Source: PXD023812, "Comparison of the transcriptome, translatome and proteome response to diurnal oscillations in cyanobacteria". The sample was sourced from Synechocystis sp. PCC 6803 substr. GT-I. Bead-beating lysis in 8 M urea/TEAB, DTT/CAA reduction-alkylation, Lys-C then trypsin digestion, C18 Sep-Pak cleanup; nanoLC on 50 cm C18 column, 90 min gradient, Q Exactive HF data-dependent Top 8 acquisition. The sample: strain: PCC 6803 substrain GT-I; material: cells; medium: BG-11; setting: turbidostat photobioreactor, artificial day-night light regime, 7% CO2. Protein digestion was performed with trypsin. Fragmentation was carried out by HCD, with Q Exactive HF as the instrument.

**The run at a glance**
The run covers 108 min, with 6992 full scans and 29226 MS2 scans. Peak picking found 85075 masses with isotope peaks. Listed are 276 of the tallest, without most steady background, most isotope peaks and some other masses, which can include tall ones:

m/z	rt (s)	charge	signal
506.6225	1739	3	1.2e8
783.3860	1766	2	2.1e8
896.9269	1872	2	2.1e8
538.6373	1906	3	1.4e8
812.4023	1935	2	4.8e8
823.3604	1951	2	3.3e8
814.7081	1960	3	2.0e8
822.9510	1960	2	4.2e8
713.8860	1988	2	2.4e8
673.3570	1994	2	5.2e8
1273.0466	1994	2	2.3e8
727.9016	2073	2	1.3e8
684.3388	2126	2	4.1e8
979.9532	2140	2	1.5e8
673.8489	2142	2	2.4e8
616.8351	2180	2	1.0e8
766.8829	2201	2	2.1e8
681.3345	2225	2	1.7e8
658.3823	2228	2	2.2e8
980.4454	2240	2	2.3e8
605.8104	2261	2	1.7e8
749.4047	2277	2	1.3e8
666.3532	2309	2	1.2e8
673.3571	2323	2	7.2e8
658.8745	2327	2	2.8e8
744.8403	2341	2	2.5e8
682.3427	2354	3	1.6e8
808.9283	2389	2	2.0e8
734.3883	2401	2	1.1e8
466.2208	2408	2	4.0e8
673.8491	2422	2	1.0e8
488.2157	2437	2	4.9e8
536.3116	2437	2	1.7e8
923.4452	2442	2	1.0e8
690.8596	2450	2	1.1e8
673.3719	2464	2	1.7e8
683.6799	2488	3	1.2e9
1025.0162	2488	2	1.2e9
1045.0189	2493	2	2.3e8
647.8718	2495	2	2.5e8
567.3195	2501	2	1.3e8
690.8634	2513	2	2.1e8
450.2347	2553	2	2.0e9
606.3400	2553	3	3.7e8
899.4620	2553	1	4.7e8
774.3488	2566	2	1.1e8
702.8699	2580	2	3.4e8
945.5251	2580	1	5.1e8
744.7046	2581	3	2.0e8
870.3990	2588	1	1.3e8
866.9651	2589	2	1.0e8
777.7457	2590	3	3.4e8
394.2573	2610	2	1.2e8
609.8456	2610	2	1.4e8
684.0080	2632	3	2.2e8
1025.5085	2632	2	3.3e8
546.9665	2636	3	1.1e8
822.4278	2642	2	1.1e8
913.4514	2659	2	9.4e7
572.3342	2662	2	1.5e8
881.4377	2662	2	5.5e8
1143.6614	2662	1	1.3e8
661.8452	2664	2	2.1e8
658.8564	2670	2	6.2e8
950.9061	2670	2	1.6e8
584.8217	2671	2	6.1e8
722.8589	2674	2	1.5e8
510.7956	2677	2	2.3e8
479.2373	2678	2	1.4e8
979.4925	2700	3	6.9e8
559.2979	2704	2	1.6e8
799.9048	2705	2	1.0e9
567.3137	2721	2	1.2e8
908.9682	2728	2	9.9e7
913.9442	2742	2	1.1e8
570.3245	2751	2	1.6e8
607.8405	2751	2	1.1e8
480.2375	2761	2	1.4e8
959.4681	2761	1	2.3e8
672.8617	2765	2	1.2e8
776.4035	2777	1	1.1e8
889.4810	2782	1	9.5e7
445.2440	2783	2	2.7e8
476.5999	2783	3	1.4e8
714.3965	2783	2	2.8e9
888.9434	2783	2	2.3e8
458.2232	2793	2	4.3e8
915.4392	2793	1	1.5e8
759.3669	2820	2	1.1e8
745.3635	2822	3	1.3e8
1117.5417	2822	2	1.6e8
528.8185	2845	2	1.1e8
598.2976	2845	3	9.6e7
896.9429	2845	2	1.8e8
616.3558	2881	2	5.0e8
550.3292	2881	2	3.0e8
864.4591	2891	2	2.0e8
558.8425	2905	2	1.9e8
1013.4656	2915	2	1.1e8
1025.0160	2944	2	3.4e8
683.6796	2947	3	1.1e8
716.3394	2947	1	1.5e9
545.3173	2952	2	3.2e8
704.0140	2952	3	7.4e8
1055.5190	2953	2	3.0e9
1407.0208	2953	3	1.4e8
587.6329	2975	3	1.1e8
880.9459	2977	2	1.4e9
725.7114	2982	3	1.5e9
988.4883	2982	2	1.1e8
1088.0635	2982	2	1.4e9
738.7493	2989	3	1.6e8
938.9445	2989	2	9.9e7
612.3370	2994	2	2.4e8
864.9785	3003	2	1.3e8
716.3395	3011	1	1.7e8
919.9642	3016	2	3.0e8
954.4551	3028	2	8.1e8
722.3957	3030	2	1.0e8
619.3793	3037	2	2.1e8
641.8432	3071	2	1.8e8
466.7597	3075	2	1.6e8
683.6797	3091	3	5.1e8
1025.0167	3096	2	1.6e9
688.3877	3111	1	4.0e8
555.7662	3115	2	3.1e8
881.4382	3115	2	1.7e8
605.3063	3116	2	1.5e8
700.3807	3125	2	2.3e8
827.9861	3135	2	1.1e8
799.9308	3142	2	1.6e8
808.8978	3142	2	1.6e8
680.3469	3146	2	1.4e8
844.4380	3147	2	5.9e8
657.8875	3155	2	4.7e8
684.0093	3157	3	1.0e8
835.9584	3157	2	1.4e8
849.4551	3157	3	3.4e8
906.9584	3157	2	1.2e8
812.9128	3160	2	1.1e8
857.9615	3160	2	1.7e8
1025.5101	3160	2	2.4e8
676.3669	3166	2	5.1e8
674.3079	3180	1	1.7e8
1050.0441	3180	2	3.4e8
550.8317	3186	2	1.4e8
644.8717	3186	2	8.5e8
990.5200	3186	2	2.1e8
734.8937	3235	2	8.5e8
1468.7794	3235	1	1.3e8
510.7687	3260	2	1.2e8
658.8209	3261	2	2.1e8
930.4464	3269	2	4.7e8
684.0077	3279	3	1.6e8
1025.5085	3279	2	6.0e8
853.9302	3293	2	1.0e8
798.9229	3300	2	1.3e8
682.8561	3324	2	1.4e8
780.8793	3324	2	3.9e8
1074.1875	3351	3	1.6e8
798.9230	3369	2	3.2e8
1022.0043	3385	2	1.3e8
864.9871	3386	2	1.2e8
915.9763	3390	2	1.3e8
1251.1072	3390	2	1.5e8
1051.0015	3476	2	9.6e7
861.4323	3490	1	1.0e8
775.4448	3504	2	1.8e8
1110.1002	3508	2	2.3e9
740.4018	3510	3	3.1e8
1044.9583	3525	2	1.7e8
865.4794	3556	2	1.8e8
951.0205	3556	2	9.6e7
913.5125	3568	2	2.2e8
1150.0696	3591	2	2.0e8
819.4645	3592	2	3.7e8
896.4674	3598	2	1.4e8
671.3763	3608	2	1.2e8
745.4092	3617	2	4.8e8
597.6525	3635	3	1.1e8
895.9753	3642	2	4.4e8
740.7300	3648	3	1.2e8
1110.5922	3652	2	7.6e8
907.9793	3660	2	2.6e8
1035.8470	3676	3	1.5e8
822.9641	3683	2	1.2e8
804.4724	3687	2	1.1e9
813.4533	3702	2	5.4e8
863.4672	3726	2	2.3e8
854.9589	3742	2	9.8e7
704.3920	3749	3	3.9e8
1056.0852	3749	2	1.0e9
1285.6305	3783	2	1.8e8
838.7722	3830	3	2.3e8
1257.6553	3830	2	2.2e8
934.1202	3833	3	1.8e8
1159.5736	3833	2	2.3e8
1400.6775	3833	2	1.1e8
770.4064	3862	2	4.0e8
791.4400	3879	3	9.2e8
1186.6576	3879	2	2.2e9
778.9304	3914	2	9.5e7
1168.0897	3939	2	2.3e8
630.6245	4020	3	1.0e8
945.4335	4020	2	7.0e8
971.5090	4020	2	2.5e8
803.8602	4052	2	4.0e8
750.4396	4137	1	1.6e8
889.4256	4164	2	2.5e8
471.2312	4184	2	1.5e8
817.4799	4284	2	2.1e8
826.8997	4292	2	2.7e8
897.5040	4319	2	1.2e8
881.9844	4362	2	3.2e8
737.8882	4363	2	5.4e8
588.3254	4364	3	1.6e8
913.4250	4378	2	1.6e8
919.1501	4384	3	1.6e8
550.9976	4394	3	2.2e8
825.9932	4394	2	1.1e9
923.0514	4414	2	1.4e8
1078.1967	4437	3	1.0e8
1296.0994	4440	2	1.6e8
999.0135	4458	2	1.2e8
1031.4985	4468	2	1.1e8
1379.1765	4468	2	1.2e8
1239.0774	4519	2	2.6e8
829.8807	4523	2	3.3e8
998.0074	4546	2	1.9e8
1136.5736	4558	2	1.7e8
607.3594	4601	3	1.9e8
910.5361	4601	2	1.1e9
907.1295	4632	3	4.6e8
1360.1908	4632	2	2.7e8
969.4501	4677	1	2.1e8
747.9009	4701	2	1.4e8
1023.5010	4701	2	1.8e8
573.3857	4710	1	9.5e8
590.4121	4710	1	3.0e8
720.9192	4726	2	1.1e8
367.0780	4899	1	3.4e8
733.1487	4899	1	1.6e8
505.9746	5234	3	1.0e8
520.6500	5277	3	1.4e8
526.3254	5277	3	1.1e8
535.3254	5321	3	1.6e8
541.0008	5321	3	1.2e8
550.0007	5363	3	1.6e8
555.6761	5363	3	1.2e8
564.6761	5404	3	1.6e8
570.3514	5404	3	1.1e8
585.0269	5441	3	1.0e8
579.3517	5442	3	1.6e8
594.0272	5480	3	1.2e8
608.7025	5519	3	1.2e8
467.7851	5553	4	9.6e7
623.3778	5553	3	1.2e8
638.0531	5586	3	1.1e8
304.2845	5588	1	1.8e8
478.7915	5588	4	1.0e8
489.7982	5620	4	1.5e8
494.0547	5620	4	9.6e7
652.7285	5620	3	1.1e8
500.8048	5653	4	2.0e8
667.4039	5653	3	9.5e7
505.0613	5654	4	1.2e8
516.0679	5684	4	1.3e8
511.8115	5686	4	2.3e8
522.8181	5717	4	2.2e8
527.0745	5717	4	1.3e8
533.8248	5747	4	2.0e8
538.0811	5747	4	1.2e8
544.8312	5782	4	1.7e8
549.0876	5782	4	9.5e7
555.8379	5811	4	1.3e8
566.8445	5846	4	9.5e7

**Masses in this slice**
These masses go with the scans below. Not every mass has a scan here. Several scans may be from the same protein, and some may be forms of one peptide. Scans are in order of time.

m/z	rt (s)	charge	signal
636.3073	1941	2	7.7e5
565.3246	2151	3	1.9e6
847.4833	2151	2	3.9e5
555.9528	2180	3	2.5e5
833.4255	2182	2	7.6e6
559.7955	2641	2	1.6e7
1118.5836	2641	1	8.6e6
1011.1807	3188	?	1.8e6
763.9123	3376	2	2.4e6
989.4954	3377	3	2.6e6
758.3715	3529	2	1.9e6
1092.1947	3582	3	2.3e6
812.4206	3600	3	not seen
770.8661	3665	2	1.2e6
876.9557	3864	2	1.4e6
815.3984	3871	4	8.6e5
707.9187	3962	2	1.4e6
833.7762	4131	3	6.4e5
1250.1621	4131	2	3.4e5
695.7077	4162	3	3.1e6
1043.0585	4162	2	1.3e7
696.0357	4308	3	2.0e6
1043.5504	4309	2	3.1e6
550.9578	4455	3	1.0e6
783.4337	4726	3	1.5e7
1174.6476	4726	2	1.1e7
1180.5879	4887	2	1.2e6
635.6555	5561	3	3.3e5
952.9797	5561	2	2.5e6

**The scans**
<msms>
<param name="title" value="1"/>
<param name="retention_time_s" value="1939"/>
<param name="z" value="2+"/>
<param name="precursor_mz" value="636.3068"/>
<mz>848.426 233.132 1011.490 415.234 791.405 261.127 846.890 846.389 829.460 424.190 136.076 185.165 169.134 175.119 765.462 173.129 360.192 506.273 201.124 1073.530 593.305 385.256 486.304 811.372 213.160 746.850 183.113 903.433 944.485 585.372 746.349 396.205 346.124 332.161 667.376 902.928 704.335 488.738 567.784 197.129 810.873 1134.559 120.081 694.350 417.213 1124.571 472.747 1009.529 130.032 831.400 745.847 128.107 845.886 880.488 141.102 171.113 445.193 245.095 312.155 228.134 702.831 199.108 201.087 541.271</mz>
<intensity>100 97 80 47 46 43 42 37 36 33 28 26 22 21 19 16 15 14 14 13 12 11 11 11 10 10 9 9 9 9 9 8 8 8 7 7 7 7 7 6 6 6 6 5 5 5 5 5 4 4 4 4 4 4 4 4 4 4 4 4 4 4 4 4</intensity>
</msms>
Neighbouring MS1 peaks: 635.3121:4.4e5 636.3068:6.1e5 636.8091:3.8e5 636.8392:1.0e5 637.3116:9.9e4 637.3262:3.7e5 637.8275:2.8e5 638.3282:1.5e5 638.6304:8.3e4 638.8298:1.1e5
ID: M(+15.99)LYGPTSPYAR
Conf.: 99%
Source protein: Processing protease (ymxG, P74016)
Peak annotations:
136.076: immonium Y
171.113: int. PT-CO
175.119: y1
197.129: b2-CH4SO
199.108: int. PT
233.132: a2
261.127: b2
332.161: int. PYA
360.192: b3-CH4SO
396.205: y7++
417.213: b4-CH4SO
424.190: b3
506.273: y4
593.305: y5
694.350: y6
791.405: y7
831.400: y8-NH3
848.426: y8
1011.490: y9
1124.571: y10

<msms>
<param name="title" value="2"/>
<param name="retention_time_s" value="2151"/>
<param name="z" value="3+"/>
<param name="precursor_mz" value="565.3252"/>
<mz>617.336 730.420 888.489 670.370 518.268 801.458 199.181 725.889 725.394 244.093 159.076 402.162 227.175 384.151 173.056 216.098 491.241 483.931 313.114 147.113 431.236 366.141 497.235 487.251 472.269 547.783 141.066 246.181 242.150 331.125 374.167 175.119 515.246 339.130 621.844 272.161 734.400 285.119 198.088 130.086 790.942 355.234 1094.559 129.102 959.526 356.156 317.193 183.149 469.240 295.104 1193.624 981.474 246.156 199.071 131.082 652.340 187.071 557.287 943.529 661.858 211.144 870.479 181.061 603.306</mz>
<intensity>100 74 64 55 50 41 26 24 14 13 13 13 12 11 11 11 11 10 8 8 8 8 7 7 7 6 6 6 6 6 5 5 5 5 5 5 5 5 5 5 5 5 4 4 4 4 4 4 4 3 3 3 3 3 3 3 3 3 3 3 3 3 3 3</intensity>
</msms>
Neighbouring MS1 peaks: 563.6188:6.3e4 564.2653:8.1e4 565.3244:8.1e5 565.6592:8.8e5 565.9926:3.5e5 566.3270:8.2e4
ID: ILQPLADDRNAQLVK
Conf.: 99%
Source protein: Sll1528 protein (sll1528, P74358)
Peak annotations:
129.102: y1-H2O
130.086: y1-NH3
147.113: y1
199.181: a2
227.175: b2
246.181: y2
355.234: b3
472.269: y8++
621.844: y11++
661.858: y12-NH3++
670.370: y12++
725.394: y13-H2O++
725.889: y13-NH3++
734.400: y13++
790.942: y14++
943.529: y8

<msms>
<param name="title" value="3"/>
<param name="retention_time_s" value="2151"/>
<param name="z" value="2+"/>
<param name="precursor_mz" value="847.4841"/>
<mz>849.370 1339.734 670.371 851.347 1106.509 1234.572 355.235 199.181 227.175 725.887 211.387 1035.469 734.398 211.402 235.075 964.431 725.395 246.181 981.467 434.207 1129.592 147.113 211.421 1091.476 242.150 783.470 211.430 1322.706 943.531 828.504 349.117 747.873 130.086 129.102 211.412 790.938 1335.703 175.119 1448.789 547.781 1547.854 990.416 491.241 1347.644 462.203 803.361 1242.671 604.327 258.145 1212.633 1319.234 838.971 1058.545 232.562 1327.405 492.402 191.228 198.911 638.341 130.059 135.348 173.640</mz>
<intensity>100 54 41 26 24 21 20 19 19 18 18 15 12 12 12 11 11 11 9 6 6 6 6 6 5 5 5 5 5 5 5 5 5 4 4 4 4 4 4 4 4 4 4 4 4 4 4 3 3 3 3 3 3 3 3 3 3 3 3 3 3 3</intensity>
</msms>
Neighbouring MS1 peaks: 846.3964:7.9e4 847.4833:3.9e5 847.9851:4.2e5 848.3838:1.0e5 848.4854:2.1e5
The same neutral mass as scan 2, at another charge and at about the same time. Recurring here: that scan's b2, b3, y1, y2, y8, y12++, y13++ and y14++.
ID: ILQPLADDRNAQLVK
Conf.: 99%
Source protein: Sll1528 protein (sll1528, P74358)
Peak annotations:
129.102: y1-H2O
130.086: y1-NH3
147.113: y1
199.181: a2
227.175: b2
242.150: int. LQ
246.181: y2
355.235: b3
604.327: b11++
670.371: y12++
725.395: y13-H2O++
725.887: y13-NH3++
734.398: y13++
790.938: y14++
828.504: y7
838.971: precursor-NH3++
943.531: y8
1129.592: y10
1242.671: y11
1322.706: y12-NH3
1335.703: b12
1339.734: y12
1448.789: b13
1547.854: b14

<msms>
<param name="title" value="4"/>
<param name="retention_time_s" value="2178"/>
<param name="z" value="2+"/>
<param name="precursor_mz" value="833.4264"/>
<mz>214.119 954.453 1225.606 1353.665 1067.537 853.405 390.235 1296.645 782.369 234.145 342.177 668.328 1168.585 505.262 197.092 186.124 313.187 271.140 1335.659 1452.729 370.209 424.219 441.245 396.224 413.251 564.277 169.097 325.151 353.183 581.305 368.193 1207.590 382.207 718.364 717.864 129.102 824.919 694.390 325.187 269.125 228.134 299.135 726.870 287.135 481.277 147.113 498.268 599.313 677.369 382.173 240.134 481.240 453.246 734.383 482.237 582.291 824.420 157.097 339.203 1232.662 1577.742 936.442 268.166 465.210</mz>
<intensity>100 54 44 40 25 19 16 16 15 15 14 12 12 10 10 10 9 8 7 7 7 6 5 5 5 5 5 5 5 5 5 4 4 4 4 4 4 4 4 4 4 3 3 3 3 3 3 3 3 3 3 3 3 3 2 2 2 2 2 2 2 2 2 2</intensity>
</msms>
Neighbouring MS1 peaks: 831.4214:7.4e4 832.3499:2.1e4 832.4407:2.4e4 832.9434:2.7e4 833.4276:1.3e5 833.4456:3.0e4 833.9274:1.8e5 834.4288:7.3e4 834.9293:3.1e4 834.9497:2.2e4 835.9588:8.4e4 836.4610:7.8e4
ID: VNVGAGTITANYDGVSK
Conf.: 98%
Source protein: Bifunctional protein GlmU (glmU, Q55504)
Peak annotations:
129.102: y1-H2O
147.113: y1
157.097: int. VG
186.124: a2
197.092: b2-NH3
214.119: b2
228.134: int. VGA
234.145: y2
269.125: int. TAN-H2O
271.140: int. NVG
287.135: int. TAN
313.187: b3
342.177: int. NVGA
353.183: b4-NH3
370.209: b4
390.235: y4
413.251: a5
424.219: b5-NH3
441.245: b5
481.240: b6-NH3
498.268: b6
505.262: y5
581.305: b7-H2O
582.291: b7-NH3
599.313: b7
668.328: y6
694.390: b8-H2O
717.864: y15-H2O++
718.364: y15-H2O++ M+1
726.870: y15++
782.369: y7
824.420: precursor-H2O++
824.919: precursor-NH3++
853.405: y8
936.442: y9-H2O
954.453: y9
1067.537: y10
1168.585: y11
1207.590: y12-H2O
1225.606: y12
1296.645: y13
1335.659: y14-H2O
1353.665: y14
1452.729: y15

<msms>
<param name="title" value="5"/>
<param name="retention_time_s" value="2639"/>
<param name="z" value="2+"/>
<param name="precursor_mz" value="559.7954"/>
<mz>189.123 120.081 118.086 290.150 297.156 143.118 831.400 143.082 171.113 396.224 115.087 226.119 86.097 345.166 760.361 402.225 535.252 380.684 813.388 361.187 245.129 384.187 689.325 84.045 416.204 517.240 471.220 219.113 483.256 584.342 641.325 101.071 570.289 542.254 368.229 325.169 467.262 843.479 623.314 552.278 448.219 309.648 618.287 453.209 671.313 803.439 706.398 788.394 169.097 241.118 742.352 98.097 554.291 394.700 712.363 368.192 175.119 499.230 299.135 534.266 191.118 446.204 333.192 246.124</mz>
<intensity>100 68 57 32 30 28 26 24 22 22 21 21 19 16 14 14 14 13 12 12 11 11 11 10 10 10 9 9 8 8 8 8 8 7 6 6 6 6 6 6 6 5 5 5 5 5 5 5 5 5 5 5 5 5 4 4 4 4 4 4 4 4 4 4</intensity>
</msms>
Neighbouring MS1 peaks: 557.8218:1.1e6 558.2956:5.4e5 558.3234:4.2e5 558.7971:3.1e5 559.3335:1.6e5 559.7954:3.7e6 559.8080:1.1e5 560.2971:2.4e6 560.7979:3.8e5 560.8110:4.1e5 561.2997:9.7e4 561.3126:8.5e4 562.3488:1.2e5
ID: AAFASSPQAVAV
Conf.: 99%
Source protein: S-adenosylmethionine synthase (metK, P72871)
Peak annotations:
84.045: immonium Q-NH3
101.071: immonium Q
115.087: a2
118.086: y1
120.081: immonium F
143.082: b2
171.113: y2-H2O
189.123: y2
191.118: int. AF-CO
219.113: int. AF
226.119: int. PQ
290.150: b3
297.156: int. PQA
333.192: a4
361.187: b4
384.187: int. SPQA
396.224: int. PQAV
448.219: b5
467.262: int. PQAVA
517.240: b6-H2O
535.252: b6
584.342: y6
742.352: b8-H2O
760.361: b8
813.388: b9-H2O
831.400: b9

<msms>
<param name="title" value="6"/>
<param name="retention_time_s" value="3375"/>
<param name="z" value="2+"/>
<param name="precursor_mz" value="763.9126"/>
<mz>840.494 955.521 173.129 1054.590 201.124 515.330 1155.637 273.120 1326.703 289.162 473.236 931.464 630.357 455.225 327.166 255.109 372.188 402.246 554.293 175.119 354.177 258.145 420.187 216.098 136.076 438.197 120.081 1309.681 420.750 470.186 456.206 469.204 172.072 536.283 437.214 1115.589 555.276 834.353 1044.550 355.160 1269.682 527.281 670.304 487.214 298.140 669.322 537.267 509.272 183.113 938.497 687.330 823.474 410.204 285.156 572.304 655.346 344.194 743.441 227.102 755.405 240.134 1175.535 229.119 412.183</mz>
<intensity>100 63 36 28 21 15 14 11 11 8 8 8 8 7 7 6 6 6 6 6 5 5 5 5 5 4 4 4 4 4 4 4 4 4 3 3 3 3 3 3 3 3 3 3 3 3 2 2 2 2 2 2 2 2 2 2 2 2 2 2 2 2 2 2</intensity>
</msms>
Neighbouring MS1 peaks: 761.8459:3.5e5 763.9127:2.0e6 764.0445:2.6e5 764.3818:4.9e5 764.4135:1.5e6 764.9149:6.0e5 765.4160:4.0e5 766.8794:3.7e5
ID: SLGNTVDPLDLINR
Conf.: 99%
Source protein: Methionine--tRNA ligase (metG, Q55729)
Peak annotations:
172.072: int. GN
173.129: a2
175.119: y1
183.113: b2-H2O
201.124: b2
216.098: int. NT
229.119: int. LD
240.134: b3-H2O
255.109: int. GNT-H2O
258.145: b3
273.120: int. GNT
285.156: int. LGN
289.162: y2
344.194: a4
354.177: b4-H2O
355.160: b4-NH3
372.188: b4
402.246: y3
420.750: y7++
455.225: b5-H2O
456.206: b5-NH3
473.236: b5
515.330: y4
554.293: b6-H2O
555.276: b6-NH3
572.304: b6
630.357: y5
655.346: y12-NH3++
669.322: b7-H2O
670.304: b7-NH3
687.330: b7
743.441: y6
755.405: precursor-NH3++
823.474: y7-NH3
840.494: y7
938.497: y8-NH3
955.521: y8
1054.590: y9
1155.637: y10
1269.682: y11
1309.681: y12-NH3
1326.703: y12

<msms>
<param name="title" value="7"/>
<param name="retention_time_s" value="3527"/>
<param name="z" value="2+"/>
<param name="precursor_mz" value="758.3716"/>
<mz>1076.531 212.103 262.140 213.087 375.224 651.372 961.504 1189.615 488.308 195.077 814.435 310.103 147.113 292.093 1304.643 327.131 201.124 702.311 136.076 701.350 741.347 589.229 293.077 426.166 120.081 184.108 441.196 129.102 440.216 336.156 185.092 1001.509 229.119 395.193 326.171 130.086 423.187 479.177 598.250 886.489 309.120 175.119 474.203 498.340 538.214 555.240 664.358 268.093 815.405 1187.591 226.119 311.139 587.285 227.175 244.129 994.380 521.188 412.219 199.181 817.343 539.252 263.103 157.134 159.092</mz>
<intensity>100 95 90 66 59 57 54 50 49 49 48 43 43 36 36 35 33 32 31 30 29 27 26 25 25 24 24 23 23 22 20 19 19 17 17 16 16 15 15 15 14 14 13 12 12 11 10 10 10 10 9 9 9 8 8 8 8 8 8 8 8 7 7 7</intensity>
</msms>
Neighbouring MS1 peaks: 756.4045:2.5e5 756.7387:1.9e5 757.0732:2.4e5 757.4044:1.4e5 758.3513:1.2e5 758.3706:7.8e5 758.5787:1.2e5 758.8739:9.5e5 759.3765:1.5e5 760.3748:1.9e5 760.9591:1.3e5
ID: NPDIDFYYLIDK
Conf.: 99%
Source protein: Sll1528 protein (sll1528, P74358)
Peak annotations:
120.081: immonium F
129.102: y1-H2O
130.086: y1-NH3
136.076: immonium Y
147.113: y1
184.108: a2
185.092: int. PD-CO
195.077: b2-NH3
199.181: int. LI-CO
201.124: int. DI-CO
212.103: b2
213.087: int. PD
227.175: int. LI
229.119: int. DI
244.129: y2-H2O
262.140: y2
263.103: int. DF
309.120: b3-H2O
310.103: b3-NH3
311.139: int. FY
326.171: int. PDI
327.131: b3
375.224: y3
412.219: a4
423.187: b4-NH3
426.166: int. DFY
440.216: b4
441.196: int. PDID
474.203: int. FYY
488.308: y4
538.214: b5-NH3
539.252: int. IDFY
555.240: b5
587.285: int. FYYL
589.229: int. DFYY
651.372: y5
701.350: y11++
702.311: b6
814.435: y6
961.504: y7
1076.531: y8
1189.615: y9
1304.643: y10

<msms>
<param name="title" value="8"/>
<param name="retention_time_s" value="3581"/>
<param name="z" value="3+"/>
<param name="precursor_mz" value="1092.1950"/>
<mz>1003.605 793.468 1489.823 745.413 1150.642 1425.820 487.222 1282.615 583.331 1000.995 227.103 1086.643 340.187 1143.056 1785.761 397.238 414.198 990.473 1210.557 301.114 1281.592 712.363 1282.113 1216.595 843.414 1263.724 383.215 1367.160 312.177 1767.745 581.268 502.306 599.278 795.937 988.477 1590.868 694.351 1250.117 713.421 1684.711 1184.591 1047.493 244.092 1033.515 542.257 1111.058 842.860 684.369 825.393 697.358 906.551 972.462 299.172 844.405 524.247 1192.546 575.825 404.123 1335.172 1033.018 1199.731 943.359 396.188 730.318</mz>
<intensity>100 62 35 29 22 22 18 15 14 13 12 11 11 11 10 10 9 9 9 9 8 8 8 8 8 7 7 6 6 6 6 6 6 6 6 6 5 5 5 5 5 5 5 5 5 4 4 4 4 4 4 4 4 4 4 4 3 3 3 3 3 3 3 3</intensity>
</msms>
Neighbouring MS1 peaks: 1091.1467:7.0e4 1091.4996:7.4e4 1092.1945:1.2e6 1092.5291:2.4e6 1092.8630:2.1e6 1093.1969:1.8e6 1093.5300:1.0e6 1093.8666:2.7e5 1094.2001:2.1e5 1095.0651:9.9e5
ID: IGAGDQGLMFGYAC(+57.02)NETPELM(+15.99)PLPISLAHR
Conf.: 99%
Source protein: S-adenosylmethionine synthase (metK, P72871)
Peak annotations:
227.103: int. PE
244.092: int. DQ
299.172: b4
301.114: int. GDQ
312.177: y2
340.187: int. PEL
383.215: y3
396.188: b5-H2O
397.238: y7++
404.123: int. C(+57.02)NE
414.198: b5
487.222: int. PELM(+15.99)
502.306: y9++
524.247: b6-H2O
542.257: b6
575.825: y10++
581.268: b7-H2O
583.331: y5
599.278: b7
684.369: a8
694.351: b8-H2O
697.358: int. PELM(+15.99)PL
712.363: b8
745.413: y13++
793.468: y7
795.937: y14++
825.393: b9-H2O
906.551: y8
972.462: b10-H2O
990.473: b10
1003.605: y9
1033.018: y18++
1033.515: y18++ M+1
1047.493: b11
1086.643: y10-CH4SO
1111.058: y20-CH4SO++
1143.056: y20++
1150.642: y10
1184.591: y21-CH4SO++
1192.546: b12-H2O
1199.731: y11-CH4SO
1210.557: b12
1216.595: y21++
1250.117: y22-CH4SO++
1263.724: y11
1281.592: b13
1282.113: y22++
1282.615: y22++ M+1
1335.172: y24-CH4SO++
1367.160: y24++
1425.820: y13-CH4SO
1489.823: y13
1590.868: y14
1684.711: b16
1767.745: b17-H2O
1785.761: b17

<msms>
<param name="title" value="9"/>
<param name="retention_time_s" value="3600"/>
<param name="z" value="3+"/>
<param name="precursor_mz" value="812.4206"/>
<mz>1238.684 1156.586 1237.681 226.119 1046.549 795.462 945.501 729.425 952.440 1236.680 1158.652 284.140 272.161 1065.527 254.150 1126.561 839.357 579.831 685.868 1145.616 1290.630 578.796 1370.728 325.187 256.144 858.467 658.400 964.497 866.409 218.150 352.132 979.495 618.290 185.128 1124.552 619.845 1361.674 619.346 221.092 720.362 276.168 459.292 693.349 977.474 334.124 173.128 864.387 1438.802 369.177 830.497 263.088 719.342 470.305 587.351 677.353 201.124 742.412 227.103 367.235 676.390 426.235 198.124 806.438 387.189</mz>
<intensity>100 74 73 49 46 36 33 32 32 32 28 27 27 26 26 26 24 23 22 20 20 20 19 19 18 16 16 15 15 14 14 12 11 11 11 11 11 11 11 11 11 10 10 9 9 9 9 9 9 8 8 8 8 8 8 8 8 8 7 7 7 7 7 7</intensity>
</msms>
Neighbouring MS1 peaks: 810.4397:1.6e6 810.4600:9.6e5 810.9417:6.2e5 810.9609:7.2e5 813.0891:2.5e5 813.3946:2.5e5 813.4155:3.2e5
ID: YGGEEFGVILPQVTSEAAQQIAK
Conf.: 99%
Source protein: PleD gene product (slr1657, P74658)
Peak annotations:
201.124: y2-NH3
218.150: y2
221.092: b2
325.187: int. PQV
426.235: int. PQVT
459.292: y4
587.351: y5
677.353: y13-NH3++
685.868: y13++
729.425: y7
742.412: y14++
839.357: b8
858.467: y8
945.501: y9
952.440: b9
1046.549: y10
1065.527: b10
1145.616: y11
1290.630: b12
1370.728: y13

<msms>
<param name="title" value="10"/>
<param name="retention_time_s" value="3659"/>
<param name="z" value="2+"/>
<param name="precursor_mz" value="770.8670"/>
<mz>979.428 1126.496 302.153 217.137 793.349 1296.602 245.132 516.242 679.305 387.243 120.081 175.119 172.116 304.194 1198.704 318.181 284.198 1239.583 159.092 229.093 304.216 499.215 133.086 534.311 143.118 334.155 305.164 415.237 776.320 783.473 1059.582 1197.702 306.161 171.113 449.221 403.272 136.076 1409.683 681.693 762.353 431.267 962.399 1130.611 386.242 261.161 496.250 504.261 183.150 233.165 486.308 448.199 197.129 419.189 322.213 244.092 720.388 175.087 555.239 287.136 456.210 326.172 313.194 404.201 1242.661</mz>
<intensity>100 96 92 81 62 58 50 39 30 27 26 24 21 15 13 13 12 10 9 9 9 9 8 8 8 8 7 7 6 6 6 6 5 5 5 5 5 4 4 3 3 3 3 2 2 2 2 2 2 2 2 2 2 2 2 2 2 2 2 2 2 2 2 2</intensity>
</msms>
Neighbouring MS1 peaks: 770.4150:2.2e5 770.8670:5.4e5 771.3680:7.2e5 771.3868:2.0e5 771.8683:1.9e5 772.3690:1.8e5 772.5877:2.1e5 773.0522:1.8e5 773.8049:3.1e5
ID: MLGLFWNYPDER
Conf.: 99%
Source protein: Sll1528 protein (sll1528, P74358)
Peak annotations:
120.081: immonium F
136.076: immonium Y
143.118: int. LG-CO
159.092: immonium W
171.113: int. LG
175.119: y1
217.137: a2
233.165: int. LF-CO
245.132: b2
261.161: int. LF
284.198: int. LGL
287.136: y2-NH3
302.153: b3
306.161: int. FW-CO
318.181: int. GLF
334.155: int. FW
387.243: a4
415.237: b4
419.189: y3
431.267: int. LGLF
448.199: int. FWN
499.215: y4-NH3
504.261: int. GLFW
516.242: y4
555.239: y8-NH3++
679.305: y5
762.353: precursor-NH3++
776.320: y6-NH3
793.349: y6
962.399: y7-NH3
979.428: y7
1126.496: y8
1239.583: y9
1296.602: y10
1409.683: y11

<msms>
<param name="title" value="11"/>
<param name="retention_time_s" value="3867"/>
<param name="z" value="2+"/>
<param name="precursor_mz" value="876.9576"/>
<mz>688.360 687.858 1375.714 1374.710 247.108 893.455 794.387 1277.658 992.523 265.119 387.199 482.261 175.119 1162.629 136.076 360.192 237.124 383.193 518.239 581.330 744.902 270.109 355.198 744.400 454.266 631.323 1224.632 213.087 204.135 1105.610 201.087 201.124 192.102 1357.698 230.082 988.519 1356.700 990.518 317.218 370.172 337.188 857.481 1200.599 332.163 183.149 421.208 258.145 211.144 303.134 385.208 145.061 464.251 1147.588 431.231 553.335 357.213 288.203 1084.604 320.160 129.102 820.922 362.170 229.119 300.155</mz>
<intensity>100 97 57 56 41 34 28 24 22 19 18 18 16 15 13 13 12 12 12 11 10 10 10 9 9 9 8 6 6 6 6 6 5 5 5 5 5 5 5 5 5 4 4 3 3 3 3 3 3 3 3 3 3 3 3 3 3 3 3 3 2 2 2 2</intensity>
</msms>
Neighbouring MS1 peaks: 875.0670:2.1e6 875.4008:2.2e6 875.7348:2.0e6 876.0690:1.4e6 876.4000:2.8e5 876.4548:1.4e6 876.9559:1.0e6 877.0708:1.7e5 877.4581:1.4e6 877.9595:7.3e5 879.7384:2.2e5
ID: YTLPN(+0.98)GLVVYLMPDR picked at isotope +1
Conf.: 90%
Source protein: Processing protease (ymxG, P74016)
Peak annotations:
136.076: immonium Y
175.119: y1
183.149: int. LP-CO
211.144: int. LP
213.087: int. PN(+0.98)
237.124: a2
247.108: b2-H2O
265.119: b2
270.109: int. PN(+0.98)G
360.192: b3-H2O
370.172: y3-NH3
383.193: int. LPN(+0.98)G
385.208: int. N(+0.98)GLV
387.199: y3
482.261: int. PN(+0.98)GLV
518.239: y4
581.330: int. PN(+0.98)GLVV
631.323: y5
687.858: y12++
688.360: y12++ M+1
744.400: y13++
744.902: y13++ M+1
794.387: y6
893.455: y7
992.523: y8
1105.610: y9
1162.629: y10
1277.658: y11
1356.700: y12-H2O
1357.698: y12-H2O M+1
1374.710: y12
1375.714: y12 M+1

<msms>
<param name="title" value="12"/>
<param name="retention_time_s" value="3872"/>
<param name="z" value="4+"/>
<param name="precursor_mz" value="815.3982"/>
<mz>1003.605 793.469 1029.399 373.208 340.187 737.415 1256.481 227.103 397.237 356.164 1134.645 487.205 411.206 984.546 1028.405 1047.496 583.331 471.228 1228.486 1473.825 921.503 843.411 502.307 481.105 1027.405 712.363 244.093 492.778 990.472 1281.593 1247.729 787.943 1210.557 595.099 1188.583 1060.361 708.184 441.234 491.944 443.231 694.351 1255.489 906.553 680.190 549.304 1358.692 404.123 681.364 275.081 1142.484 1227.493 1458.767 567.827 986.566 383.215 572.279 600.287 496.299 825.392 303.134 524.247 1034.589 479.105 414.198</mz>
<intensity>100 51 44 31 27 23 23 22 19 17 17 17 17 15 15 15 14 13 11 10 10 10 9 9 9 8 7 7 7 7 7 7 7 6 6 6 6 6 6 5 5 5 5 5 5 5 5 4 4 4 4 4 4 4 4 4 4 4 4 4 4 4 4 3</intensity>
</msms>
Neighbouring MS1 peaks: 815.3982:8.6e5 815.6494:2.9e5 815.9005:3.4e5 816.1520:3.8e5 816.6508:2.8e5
Relative to scan 8, this peptide measures about 16.00 Da lighter. Shared peaks include that scan's b13, y3, y5, y7, y7++, y8, y9 and y9++. Moved by the same mass, divided by the ion's charge: scan 8's y10 to 1134.645, y10++ to 567.827, y11 to 1247.729, y13 to 1473.825, y13++ to 737.415.
ID: IGAGDQGLMFGYAC(+57.02)NETPELMPLPISLAHR
Conf.: 99%
Source protein: S-adenosylmethionine synthase (metK, P72871)
Peak annotations:
227.103: int. PE
244.093: int. DQ
275.081: int. C(+57.02)N
340.187: int. PEL
383.215: y3
397.237: y7++
404.123: int. C(+57.02)NE
414.198: b5
441.234: int. TPEL
471.228: int. PELM
491.944: y13+++
496.299: y4
502.307: y9++
524.247: b6-H2O
567.827: y10++
583.331: y5
681.364: int. PELMPL
694.351: b8-H2O
712.363: b8
737.415: y13++
787.943: y14++
793.469: y7
825.392: b9-H2O
843.411: b9
906.553: y8
990.472: b10
1003.605: y9
1047.496: b11
1134.645: y10
1210.557: b12
1247.729: y11
1281.593: b13
1473.825: y13

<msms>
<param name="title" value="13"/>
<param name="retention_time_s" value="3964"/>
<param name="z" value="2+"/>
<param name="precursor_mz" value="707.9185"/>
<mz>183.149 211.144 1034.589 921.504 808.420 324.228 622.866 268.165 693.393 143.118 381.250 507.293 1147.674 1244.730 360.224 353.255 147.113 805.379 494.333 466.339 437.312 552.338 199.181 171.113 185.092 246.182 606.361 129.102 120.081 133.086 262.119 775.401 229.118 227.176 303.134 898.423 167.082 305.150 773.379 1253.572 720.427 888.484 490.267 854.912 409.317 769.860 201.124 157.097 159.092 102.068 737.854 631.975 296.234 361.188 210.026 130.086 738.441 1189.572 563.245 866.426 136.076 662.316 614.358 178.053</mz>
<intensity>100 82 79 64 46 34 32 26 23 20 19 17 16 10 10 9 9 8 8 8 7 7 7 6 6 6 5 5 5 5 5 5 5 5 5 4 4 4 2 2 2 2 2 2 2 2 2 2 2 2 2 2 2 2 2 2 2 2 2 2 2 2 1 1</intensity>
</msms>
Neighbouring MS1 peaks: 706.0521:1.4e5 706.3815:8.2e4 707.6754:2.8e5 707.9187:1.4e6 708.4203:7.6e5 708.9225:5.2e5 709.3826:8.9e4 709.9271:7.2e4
ID: GLPIILDSVFNVK
Conf.: 99%
Source protein: Slr1398 protein (slr1398, P73190)
Peak annotations:
120.081: immonium F
129.102: y1-H2O
130.086: y1-NH3
143.118: a2
147.113: y1
171.113: b2
183.149: int. LP-CO
199.181: int. II-CO
201.124: int. LD-CO
211.144: int. LP
227.176: int. II
229.118: int. LD
246.182: y2
262.119: int. FN
268.165: b3
324.228: int. LPI
353.255: a4
360.224: y3
361.188: int. VFN
381.250: b4
437.312: int. LPII
466.339: a5
490.267: y4-NH3
494.333: b5
507.293: y4
552.338: int. PIILD
606.361: y5
614.358: y11-NH3++
622.866: y11++
693.393: y6
808.420: y7
921.504: y8
1034.589: y9
1147.674: y10
1244.730: y11

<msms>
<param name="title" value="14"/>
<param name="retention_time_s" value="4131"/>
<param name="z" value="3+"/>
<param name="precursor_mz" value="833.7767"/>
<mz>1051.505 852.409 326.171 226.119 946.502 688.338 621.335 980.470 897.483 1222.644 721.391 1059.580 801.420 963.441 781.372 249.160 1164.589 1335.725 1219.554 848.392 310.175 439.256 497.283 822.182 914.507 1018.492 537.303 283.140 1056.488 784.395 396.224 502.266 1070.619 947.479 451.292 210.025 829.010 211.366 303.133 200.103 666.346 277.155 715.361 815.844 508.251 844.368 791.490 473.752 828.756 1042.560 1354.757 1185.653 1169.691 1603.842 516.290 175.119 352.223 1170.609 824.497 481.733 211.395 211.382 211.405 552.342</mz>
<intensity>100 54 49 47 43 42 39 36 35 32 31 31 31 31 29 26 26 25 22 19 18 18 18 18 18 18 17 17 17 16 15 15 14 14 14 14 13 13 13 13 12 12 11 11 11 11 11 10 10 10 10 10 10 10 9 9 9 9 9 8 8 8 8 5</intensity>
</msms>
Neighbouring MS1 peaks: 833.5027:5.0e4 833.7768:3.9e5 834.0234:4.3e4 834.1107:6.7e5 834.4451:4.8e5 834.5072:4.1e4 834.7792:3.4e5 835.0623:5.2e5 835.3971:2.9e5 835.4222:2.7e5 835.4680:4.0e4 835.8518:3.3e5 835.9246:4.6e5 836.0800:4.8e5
ID: LYPQPGQLPLDLIAQADENLYK
Conf.: 99%
Source protein: PleD gene product (slr1657, P74658)
Peak annotations:
200.103: int. AQ
226.119: int. PQ
249.160: a2
277.155: b2
283.140: int. QPG
310.175: y2
326.171: int. PLD
396.224: int. PGQL
439.256: int. LPLD
481.733: y8-H2O++
502.266: b4
508.251: int. PQPGQ
537.303: y4
552.342: int. PLDLI
621.335: int. PQPGQL
666.346: y5
688.338: y12-NH3++
781.372: y6
784.395: b7
852.409: y7
897.483: b8
963.441: y8-NH3
980.470: y8
1051.505: y9
1164.589: y10
1222.644: b11
1335.725: b12

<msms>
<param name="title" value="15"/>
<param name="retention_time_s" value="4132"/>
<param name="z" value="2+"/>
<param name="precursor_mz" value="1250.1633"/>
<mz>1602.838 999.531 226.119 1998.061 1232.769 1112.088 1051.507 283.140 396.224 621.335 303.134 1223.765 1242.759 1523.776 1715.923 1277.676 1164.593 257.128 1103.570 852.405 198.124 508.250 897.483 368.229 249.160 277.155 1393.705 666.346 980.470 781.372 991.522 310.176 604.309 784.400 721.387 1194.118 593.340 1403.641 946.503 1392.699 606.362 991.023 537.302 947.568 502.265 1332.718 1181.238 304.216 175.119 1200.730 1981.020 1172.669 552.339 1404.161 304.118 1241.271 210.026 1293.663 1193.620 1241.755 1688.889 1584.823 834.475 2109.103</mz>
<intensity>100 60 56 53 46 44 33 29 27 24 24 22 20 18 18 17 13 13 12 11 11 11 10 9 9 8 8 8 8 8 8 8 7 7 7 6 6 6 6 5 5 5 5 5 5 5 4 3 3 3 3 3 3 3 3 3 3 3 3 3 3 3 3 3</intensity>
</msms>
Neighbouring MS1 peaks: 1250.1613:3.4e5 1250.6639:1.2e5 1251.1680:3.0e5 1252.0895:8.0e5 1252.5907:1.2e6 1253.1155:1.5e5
Same neutral mass as scan 14, at another charge and at about the same time. Shared peaks include scan 14's y2, y4, y5, y6, y7, y8, y9 and y10.
ID: LYPQPGQLPLDLIAQADENLYK
Conf.: 99%
Source protein: PleD gene product (slr1657, P74658)
Peak annotations:
198.124: int. PQ-CO
226.119: int. PQ
249.160: a2
277.155: b2
283.140: int. QPG
310.176: y2
396.224: int. PGQL
502.265: b4
508.250: int. PQPGQ
537.302: y4
552.339: int. PLDLI
606.362: int. PGQLPL
621.335: int. PQPGQL
666.346: y5
781.372: y6
784.400: b7
852.405: y7
897.483: b8
980.470: y8
991.023: y18-NH3++
991.522: y18-NH3++ M+1
999.531: y18++
1051.507: y9
1103.570: y20-NH3++
1112.088: y20++
1164.593: y10
1193.620: y21++
1194.118: y21++ M+1
1277.676: y11
1392.699: y12
1393.705: y12 M+1
1584.823: y14-H2O
1602.838: y14
1715.923: y15
1981.020: y18-NH3
1998.061: y18
2109.103: y19-NH3

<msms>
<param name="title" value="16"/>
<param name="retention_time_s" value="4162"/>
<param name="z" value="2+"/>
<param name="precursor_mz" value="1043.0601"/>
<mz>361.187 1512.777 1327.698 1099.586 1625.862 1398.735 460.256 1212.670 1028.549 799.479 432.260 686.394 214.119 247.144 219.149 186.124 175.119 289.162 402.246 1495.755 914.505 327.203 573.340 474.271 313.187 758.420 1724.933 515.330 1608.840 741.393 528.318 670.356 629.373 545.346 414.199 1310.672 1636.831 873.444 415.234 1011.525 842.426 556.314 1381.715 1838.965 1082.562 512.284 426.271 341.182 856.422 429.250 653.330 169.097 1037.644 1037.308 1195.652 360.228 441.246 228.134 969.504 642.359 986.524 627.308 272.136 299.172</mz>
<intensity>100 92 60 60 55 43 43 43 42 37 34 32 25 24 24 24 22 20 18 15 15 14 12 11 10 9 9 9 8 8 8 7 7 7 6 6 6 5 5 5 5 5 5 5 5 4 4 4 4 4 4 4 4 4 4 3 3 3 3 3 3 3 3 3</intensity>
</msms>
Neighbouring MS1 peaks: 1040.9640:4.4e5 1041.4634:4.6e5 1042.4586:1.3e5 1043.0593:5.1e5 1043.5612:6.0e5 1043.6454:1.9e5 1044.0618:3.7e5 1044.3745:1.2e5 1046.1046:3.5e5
ID: FVNVLNADLANDLGNLLNR
Conf.: 99%
Source protein: Methionine--tRNA ligase (metG, Q55729)
Peak annotations:
175.119: y1
186.124: int. VN-CO
214.119: int. VN
219.149: a2
228.134: int. LN
247.144: b2
272.136: y2-NH3
289.162: y2
299.172: int. LNA
313.187: int. VNV
327.203: int. NVL
361.187: b3
402.246: y3
414.199: int. LNAD
426.271: int. VNVL
432.260: a4
441.246: int. NVLN
460.256: b4
515.330: y4
545.346: a5
556.314: b5-NH3
573.340: b5
629.373: y5
670.356: b6-NH3
686.394: y6
741.393: b7-NH3
758.420: b7
799.479: y7
856.422: b8-NH3
873.444: b8
914.505: y8
969.504: b9-NH3
986.524: b9
1011.525: y9-NH3
1028.549: y9
1082.562: y10-NH3
1099.586: y10
1195.652: y11-NH3
1212.670: y11
1310.672: y12-NH3
1327.698: y12
1381.715: b13-H2O
1398.735: y13
1495.755: y14-NH3
1512.777: y14
1608.840: y15-NH3
1625.862: y15
1724.933: y16
1838.965: y17

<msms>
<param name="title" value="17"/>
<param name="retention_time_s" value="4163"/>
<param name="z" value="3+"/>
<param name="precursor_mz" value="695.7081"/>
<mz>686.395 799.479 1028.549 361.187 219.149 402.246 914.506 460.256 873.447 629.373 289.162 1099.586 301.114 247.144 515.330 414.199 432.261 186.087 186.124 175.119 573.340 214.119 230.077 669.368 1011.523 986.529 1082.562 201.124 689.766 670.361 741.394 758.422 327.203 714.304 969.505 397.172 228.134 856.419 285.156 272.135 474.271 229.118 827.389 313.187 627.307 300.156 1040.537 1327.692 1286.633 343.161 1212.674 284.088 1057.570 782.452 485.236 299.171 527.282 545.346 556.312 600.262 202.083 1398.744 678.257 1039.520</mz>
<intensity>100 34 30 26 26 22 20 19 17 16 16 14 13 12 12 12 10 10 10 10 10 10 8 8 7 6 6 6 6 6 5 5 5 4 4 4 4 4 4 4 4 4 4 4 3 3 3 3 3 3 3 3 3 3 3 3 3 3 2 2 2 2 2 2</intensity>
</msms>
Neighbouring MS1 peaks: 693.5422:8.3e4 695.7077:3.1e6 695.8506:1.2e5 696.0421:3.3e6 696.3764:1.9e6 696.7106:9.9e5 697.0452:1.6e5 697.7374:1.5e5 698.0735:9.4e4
The same neutral mass as scan 16, at another charge and at about the same time. The peaks in common include scan 16's y6, y7, y8, y9, y10, y11, y12 and y13.
ID: FVNVLNADLANDLGNLLNR
Conf.: 99%
Source protein: Methionine--tRNA ligase (metG, Q55729)
Peak annotations:
175.119: y1
186.087: int. NA
186.124: int. VN-CO
201.124: int. DL-CO
202.083: int. ND-CO
214.119: int. VN
219.149: a2
228.134: int. LN
229.118: int. DL
230.077: int. ND
247.144: b2
272.135: y2-NH3
285.156: int. LGN
289.162: y2
299.171: int. LNA
300.156: int. ADL
301.114: int. NAD
313.187: int. VNV
327.203: int. NVL
343.161: int. NDL
361.187: b3
402.246: y3
414.199: int. LNAD
432.261: a4
460.256: b4
515.330: y4
545.346: a5
556.312: b5-NH3
573.340: b5
629.373: y5
669.368: b6-H2O
670.361: b6-NH3
686.395: y6
741.394: b7-NH3
758.422: b7
782.452: y7-NH3
799.479: y7
856.419: b8-NH3
873.447: b8
914.506: y8
986.529: b9
1011.523: y9-NH3
1028.549: y9
1040.537: b10-NH3
1057.570: b10
1082.562: y10-NH3
1099.586: y10
1212.674: y11
1286.633: b12
1327.692: y12
1398.744: y13

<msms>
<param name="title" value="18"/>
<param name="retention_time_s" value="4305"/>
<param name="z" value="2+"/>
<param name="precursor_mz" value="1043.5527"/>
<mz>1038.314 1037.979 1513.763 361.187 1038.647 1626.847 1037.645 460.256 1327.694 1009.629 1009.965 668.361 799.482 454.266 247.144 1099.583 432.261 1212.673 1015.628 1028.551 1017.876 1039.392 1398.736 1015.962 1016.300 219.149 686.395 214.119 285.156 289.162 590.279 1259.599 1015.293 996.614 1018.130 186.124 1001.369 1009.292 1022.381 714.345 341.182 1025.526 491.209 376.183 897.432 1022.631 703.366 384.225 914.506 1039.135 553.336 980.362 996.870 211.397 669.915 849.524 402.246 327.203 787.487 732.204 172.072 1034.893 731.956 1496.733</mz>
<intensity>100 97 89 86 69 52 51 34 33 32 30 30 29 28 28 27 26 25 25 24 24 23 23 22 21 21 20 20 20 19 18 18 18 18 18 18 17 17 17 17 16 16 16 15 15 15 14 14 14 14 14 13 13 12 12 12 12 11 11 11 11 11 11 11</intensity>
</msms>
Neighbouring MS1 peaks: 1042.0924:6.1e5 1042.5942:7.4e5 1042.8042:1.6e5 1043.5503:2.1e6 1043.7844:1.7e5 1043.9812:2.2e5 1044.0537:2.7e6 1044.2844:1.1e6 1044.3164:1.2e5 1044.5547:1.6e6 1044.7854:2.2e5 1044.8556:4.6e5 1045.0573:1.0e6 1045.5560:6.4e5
Against scan 16, this peptide measures about 0.99 Da heavier. The peaks in common include scan 16's y6, y7, y8, y9, y10, y11, y12 and y13. Moved by the same mass: scan 16's y14 to 1513.763, y15 to 1626.847.
ID: FVNVLN(+0.98)ADLANDLGNLLNR
Conf.: 99%
Source protein: Methionine--tRNA ligase (metG, Q55729)
Peak annotations:
219.149: a2
247.144: b2
285.156: int. LGN
289.162: y2
327.203: int. NVL
361.187: b3
402.246: y3
432.261: a4
460.256: b4
686.395: y6
799.482: y7
914.506: y8
1028.551: y9
1099.583: y10
1212.673: y11
1327.694: y12
1398.736: y13
1496.733: y14-NH3
1513.763: y14
1626.847: y15

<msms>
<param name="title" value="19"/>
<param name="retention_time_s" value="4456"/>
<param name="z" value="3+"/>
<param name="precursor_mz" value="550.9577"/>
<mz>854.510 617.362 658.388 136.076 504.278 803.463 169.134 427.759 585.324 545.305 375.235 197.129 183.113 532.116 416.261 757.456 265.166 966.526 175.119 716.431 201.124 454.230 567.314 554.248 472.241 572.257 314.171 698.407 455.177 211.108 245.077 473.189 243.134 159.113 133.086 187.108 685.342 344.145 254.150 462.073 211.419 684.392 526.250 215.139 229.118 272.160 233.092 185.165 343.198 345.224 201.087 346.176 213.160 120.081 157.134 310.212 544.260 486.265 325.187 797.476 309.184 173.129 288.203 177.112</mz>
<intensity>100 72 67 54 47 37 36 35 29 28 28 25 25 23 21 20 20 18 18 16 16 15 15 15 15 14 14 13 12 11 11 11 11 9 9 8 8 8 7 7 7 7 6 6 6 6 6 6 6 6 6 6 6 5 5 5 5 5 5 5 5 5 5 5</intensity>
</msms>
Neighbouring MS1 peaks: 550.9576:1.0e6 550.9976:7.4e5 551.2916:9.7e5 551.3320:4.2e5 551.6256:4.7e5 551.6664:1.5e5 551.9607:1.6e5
ID: EVEDVLYSVLESIR
Conf.: 99%
Source protein: Methionine--tRNA ligase (metG, Q55729)
Peak annotations:
136.076: immonium Y
175.119: y1
201.124: a2
211.108: b2-H2O
229.118: b2
288.203: y2
309.184: y5++
344.145: int. VED
375.235: y3
455.177: b4-H2O
473.189: b4
486.265: y4-H2O
504.278: y4
544.260: a5
554.248: b5-H2O
572.257: b5
617.362: y5
685.342: b6
716.431: y6
803.463: y7
966.526: y8
Apparently also in the isolation window: ISAIAELVPVLEAVAR/3 at m/z 551.00, with b3 272.160, y3 345.224, y4 416.261, y5 545.305, b6 585.324, y6 658.388, b7 698.407, y7 757.456, b8 797.476, y8 854.510

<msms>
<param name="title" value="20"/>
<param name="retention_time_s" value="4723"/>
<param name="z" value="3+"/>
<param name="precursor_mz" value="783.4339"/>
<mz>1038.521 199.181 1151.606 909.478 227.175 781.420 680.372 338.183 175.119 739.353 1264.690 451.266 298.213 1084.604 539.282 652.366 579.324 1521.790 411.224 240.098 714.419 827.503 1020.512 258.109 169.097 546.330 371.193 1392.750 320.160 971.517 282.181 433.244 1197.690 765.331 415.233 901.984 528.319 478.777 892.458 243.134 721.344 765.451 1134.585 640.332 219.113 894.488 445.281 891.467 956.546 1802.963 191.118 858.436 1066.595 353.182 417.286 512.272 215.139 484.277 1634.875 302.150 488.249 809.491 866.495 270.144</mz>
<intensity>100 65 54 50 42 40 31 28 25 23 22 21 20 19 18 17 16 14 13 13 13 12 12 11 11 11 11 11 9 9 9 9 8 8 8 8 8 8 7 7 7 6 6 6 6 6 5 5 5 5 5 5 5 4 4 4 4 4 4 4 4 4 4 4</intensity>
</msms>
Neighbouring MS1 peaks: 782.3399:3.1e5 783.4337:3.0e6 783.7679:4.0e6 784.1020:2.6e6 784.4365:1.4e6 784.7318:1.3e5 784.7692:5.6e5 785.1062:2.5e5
ID: IIAFTPAIEQLIEQTTQLYR
Conf.: 99%
Source protein: Slr0023 protein (slr0023, Q55441)
Peak annotations:
169.097: int. PA
175.119: y1
191.118: int. AF-CO
199.181: a2
215.139: int. IE-CO
219.113: int. AF
227.175: b2
240.098: int. EQ-H2O
243.134: int. IE
258.109: int. EQ
270.144: int. TPA
282.181: int. PAI
298.213: b3
302.150: int. AFT-H2O
320.160: int. AFT
338.183: y2
353.182: int. IEQ-H2O
371.193: int. IEQ
411.224: int. PAIE
417.286: a4
433.244: int. IAFT
445.281: b4
451.266: y3
484.277: int. IEQL
528.319: b5-H2O
539.282: int. PAIEQ
546.330: b5
579.324: y4
652.366: int. PAIEQL
680.372: y5
714.419: b7
781.420: y6
809.491: b8-H2O
827.503: b8
891.467: y7-H2O
892.458: y7-NH3
901.984: y15++
909.478: y7
956.546: b9
1020.512: y8-H2O
1038.521: y8
1066.595: b10-H2O
1084.604: b10
1134.585: y9-NH3
1151.606: y9
1197.690: b11
1264.690: y10
1392.750: y11
1521.790: y12
1634.875: y13
1802.963: y15

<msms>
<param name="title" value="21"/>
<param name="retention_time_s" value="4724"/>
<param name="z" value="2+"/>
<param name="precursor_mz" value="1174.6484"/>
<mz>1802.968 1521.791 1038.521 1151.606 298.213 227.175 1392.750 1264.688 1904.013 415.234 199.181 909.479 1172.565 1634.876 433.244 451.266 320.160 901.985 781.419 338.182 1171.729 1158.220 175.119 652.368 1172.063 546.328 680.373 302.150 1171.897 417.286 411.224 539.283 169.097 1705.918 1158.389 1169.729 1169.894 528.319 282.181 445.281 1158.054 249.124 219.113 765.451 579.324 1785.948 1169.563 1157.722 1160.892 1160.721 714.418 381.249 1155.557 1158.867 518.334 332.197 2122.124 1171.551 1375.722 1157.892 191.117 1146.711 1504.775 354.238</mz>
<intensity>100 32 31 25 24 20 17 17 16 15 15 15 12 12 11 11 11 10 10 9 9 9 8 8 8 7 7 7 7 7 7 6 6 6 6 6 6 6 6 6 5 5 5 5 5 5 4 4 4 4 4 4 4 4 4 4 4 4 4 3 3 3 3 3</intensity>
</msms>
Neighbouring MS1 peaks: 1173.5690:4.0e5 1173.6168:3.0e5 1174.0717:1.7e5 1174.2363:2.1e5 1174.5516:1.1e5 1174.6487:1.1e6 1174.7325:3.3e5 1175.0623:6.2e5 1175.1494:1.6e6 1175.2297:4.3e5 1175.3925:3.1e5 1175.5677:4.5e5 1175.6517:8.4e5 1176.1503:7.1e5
The same neutral mass as scan 20, at another charge and at about the same time. Shared peaks include scan 20's y8, y9, y10, y11, y12, y13, y15 and y15++.
ID: IIAFTPAIEQLIEQTTQLYR
Conf.: 99%
Source protein: Slr0023 protein (slr0023, Q55441)
Peak annotations:
169.097: int. PA
175.119: y1
191.117: int. AF-CO
199.181: a2
219.113: int. AF
227.175: b2
249.124: int. FT
282.181: int. PAI
298.213: b3
302.150: int. AFT-H2O
320.160: int. AFT
332.197: int. IAF
338.182: y2
411.224: int. PAIE
417.286: a4
433.244: int. IAFT
445.281: b4
451.266: y3
518.334: a5
528.319: b5-H2O
539.283: int. PAIEQ
546.328: b5
579.324: y4
652.368: int. PAIEQL
680.373: y5
714.418: b7
781.419: y6
901.985: y15++
909.479: y7
1038.521: y8
1151.606: y9
1264.688: y10
1375.722: y11-NH3
1392.750: y11
1504.775: y12-NH3
1521.791: y12
1634.876: y13
1705.918: y14
1785.948: y15-NH3
1802.968: y15
1904.013: y16
2122.124: y18

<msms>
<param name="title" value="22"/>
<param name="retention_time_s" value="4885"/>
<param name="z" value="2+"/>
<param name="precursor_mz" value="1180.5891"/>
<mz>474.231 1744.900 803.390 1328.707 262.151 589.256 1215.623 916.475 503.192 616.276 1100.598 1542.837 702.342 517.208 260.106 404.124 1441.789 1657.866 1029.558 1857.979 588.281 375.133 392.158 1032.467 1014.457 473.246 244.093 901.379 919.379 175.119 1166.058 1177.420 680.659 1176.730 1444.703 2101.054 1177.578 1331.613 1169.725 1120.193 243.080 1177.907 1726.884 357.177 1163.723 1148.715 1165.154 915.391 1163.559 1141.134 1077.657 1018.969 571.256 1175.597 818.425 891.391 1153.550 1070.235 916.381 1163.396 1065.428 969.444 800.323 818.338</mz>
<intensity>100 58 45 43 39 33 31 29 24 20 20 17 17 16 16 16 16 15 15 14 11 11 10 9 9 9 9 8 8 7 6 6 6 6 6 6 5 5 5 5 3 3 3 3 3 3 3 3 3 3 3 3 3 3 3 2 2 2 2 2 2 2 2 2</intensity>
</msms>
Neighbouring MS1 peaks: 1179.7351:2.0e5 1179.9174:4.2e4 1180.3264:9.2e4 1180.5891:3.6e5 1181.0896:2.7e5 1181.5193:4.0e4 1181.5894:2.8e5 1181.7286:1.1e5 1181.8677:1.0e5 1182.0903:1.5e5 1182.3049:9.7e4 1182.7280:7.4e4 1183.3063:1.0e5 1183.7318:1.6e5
ID: VC(+57.02)DQISDTILDALLTLDPN(+0.98)SR
Conf.: 99%
Source protein: S-adenosylmethionine synthase (metK, P72871)
Peak annotations:
175.119: y1
244.093: int. DQ
260.106: b2
262.151: y2
357.177: int. DQI
375.133: b3
404.124: int. C(+57.02)DQ
474.231: y4
503.192: b4
517.208: int. C(+57.02)DQI
588.281: a5
589.256: y5
616.276: b5
702.342: y6
800.323: b7-H2O
803.390: y7
818.338: b7
891.391: a8
901.379: b8-H2O
916.475: y8
919.379: b8
1014.457: b9-H2O
1029.558: y9
1032.467: b9
1100.598: y10
1215.623: y11
1328.707: y12
1331.613: b12
1441.789: y13
1444.703: b13
1542.837: y14
1657.866: y15
1726.884: y16-H2O
1744.900: y16
1857.979: y17
2101.054: y19

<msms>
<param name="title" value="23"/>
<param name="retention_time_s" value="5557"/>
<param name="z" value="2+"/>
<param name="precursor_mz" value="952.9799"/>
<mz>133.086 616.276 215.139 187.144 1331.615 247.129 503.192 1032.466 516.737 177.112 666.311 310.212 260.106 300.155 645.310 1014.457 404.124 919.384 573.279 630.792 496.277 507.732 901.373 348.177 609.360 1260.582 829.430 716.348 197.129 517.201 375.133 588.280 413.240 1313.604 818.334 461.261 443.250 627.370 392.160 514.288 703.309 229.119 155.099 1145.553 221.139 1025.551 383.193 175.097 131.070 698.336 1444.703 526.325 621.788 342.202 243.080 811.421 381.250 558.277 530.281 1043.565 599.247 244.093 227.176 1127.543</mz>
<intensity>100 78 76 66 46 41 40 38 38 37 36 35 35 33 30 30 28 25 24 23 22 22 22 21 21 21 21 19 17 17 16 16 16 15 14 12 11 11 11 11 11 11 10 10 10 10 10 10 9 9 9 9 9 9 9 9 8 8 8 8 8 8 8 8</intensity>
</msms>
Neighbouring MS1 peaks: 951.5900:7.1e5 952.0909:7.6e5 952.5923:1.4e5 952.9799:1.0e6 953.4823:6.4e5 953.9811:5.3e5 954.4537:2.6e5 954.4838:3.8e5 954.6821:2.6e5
Against scan 22, this peptide measures about 455.22 Da lighter. The peaks in common include scan 22's b3, b4, b5, b7, b8, b9, b12 and b13. Shifted by that mass: that scan's y6 to 247.129 (y2 here), y7 to 348.177 (y3 here), y8 to 461.261 (y4 here).
ID: VC(+57.02)DQISDTILDALLTLD
Conf.: 99%
Source protein: S-adenosylmethionine synthase (metK, P72871)
Peak annotations:
229.119: y2-H2O
247.129: y2
260.106: b2
300.155: int. LDA
342.202: int. ILD
348.177: y3
375.133: b3
404.124: int. C(+57.02)DQ
413.240: int. ILDA
443.250: y4-H2O
461.261: y4
503.192: b4
588.280: a5
599.247: b5-NH3
616.276: b5
627.370: y6-H2O
703.309: b6
818.334: b7
901.373: b8-H2O
919.384: b8
1014.457: b9-H2O
1032.466: b9
1127.543: b10-H2O
1145.553: b10
1260.582: b11
1313.604: b12-H2O
1331.615: b12
1444.703: b13

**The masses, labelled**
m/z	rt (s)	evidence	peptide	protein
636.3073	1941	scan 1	M(+15.99)LYGPTSPYAR	ymxG
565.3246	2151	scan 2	ILQPLADDRNAQLVK	Sll1528 protein (P74358)
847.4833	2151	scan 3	ILQPLADDRNAQLVK	Sll1528 protein (P74358)
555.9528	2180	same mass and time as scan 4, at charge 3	VNVGAGTITANYDGVSK	glmU
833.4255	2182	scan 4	VNVGAGTITANYDGVSK	glmU
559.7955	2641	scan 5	AAFASSPQAVAV	metK
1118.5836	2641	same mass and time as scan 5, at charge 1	AAFASSPQAVAV	metK
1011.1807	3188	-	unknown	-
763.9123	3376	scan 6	SLGNTVDPLDLINR	metG
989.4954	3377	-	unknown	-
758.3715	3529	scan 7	NPDIDFYYLIDK	Sll1528 protein (P74358)
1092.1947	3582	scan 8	IGAGDQGLMFGYAC(+57.02)NETPELM(+15.99)PLPISLAHR	metK
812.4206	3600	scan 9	YGGEEFGVILPQVTSEAAQQIAK	PleD gene product (P74658)
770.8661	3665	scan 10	MLGLFWNYPDER	Sll1528 protein (P74358)
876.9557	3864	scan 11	YTLPN(+0.98)GLVVYLMPDR picked at isotope +1	ymxG
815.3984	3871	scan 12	IGAGDQGLMFGYAC(+57.02)NETPELMPLPISLAHR	metK
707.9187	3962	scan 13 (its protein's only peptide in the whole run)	GLPIILDSVFNVK	Slr1398 protein (P73190) (rests on one peptide)
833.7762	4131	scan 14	LYPQPGQLPLDLIAQADENLYK	PleD gene product (P74658)
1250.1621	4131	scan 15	LYPQPGQLPLDLIAQADENLYK	PleD gene product (P74658)
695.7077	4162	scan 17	FVNVLNADLANDLGNLLNR	metG
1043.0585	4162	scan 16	FVNVLNADLANDLGNLLNR	metG
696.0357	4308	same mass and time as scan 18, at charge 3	FVNVLN(+0.98)ADLANDLGNLLNR	metG
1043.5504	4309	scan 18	FVNVLN(+0.98)ADLANDLGNLLNR	metG
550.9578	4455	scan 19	EVEDVLYSVLESIR	metG
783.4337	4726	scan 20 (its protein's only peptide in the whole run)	IIAFTPAIEQLIEQTTQLYR	Slr0023 protein (Q55441) (rests on one peptide)
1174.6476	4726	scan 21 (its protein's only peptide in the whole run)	IIAFTPAIEQLIEQTTQLYR	Slr0023 protein (Q55441) (rests on one peptide)
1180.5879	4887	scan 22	VC(+57.02)DQISDTILDALLTLDPN(+0.98)SR	metK
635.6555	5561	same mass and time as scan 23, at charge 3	VC(+57.02)DQISDTILDALLTLD	metK
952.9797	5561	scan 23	VC(+57.02)DQISDTILDALLTLD	metK

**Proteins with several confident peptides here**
- Scans 1 and 11: 2 peptides of Processing protease (ymxG, P74016). These scans cover residues 81-95 and 222-232 of its 513 residues.
- Scans 2, 3, 7 and 10: 3 peptides of Sll1528 protein (sll1528, P74358). These scans cover residues 28-39, 448-462 and 824-835 of its 996 residues.
- Scans 5, 8, 12, 22 and 23: 4 peptides of S-adenosylmethionine synthase (metK, P72871). These scans cover residues 26-46, 132-161 and 415-426 of its 426 residues.
- Scans 6, 16, 17, 18 and 19: 3 peptides of Methionine--tRNA ligase (metG, Q55729). These scans cover residues 309-322, 349-367 and 448-461 of its 532 residues.
- Scans 9, 14 and 15: 2 peptides of PleD gene product (slr1657, P74658). These scans cover residues 189-211 and 242-263 of its 275 residues.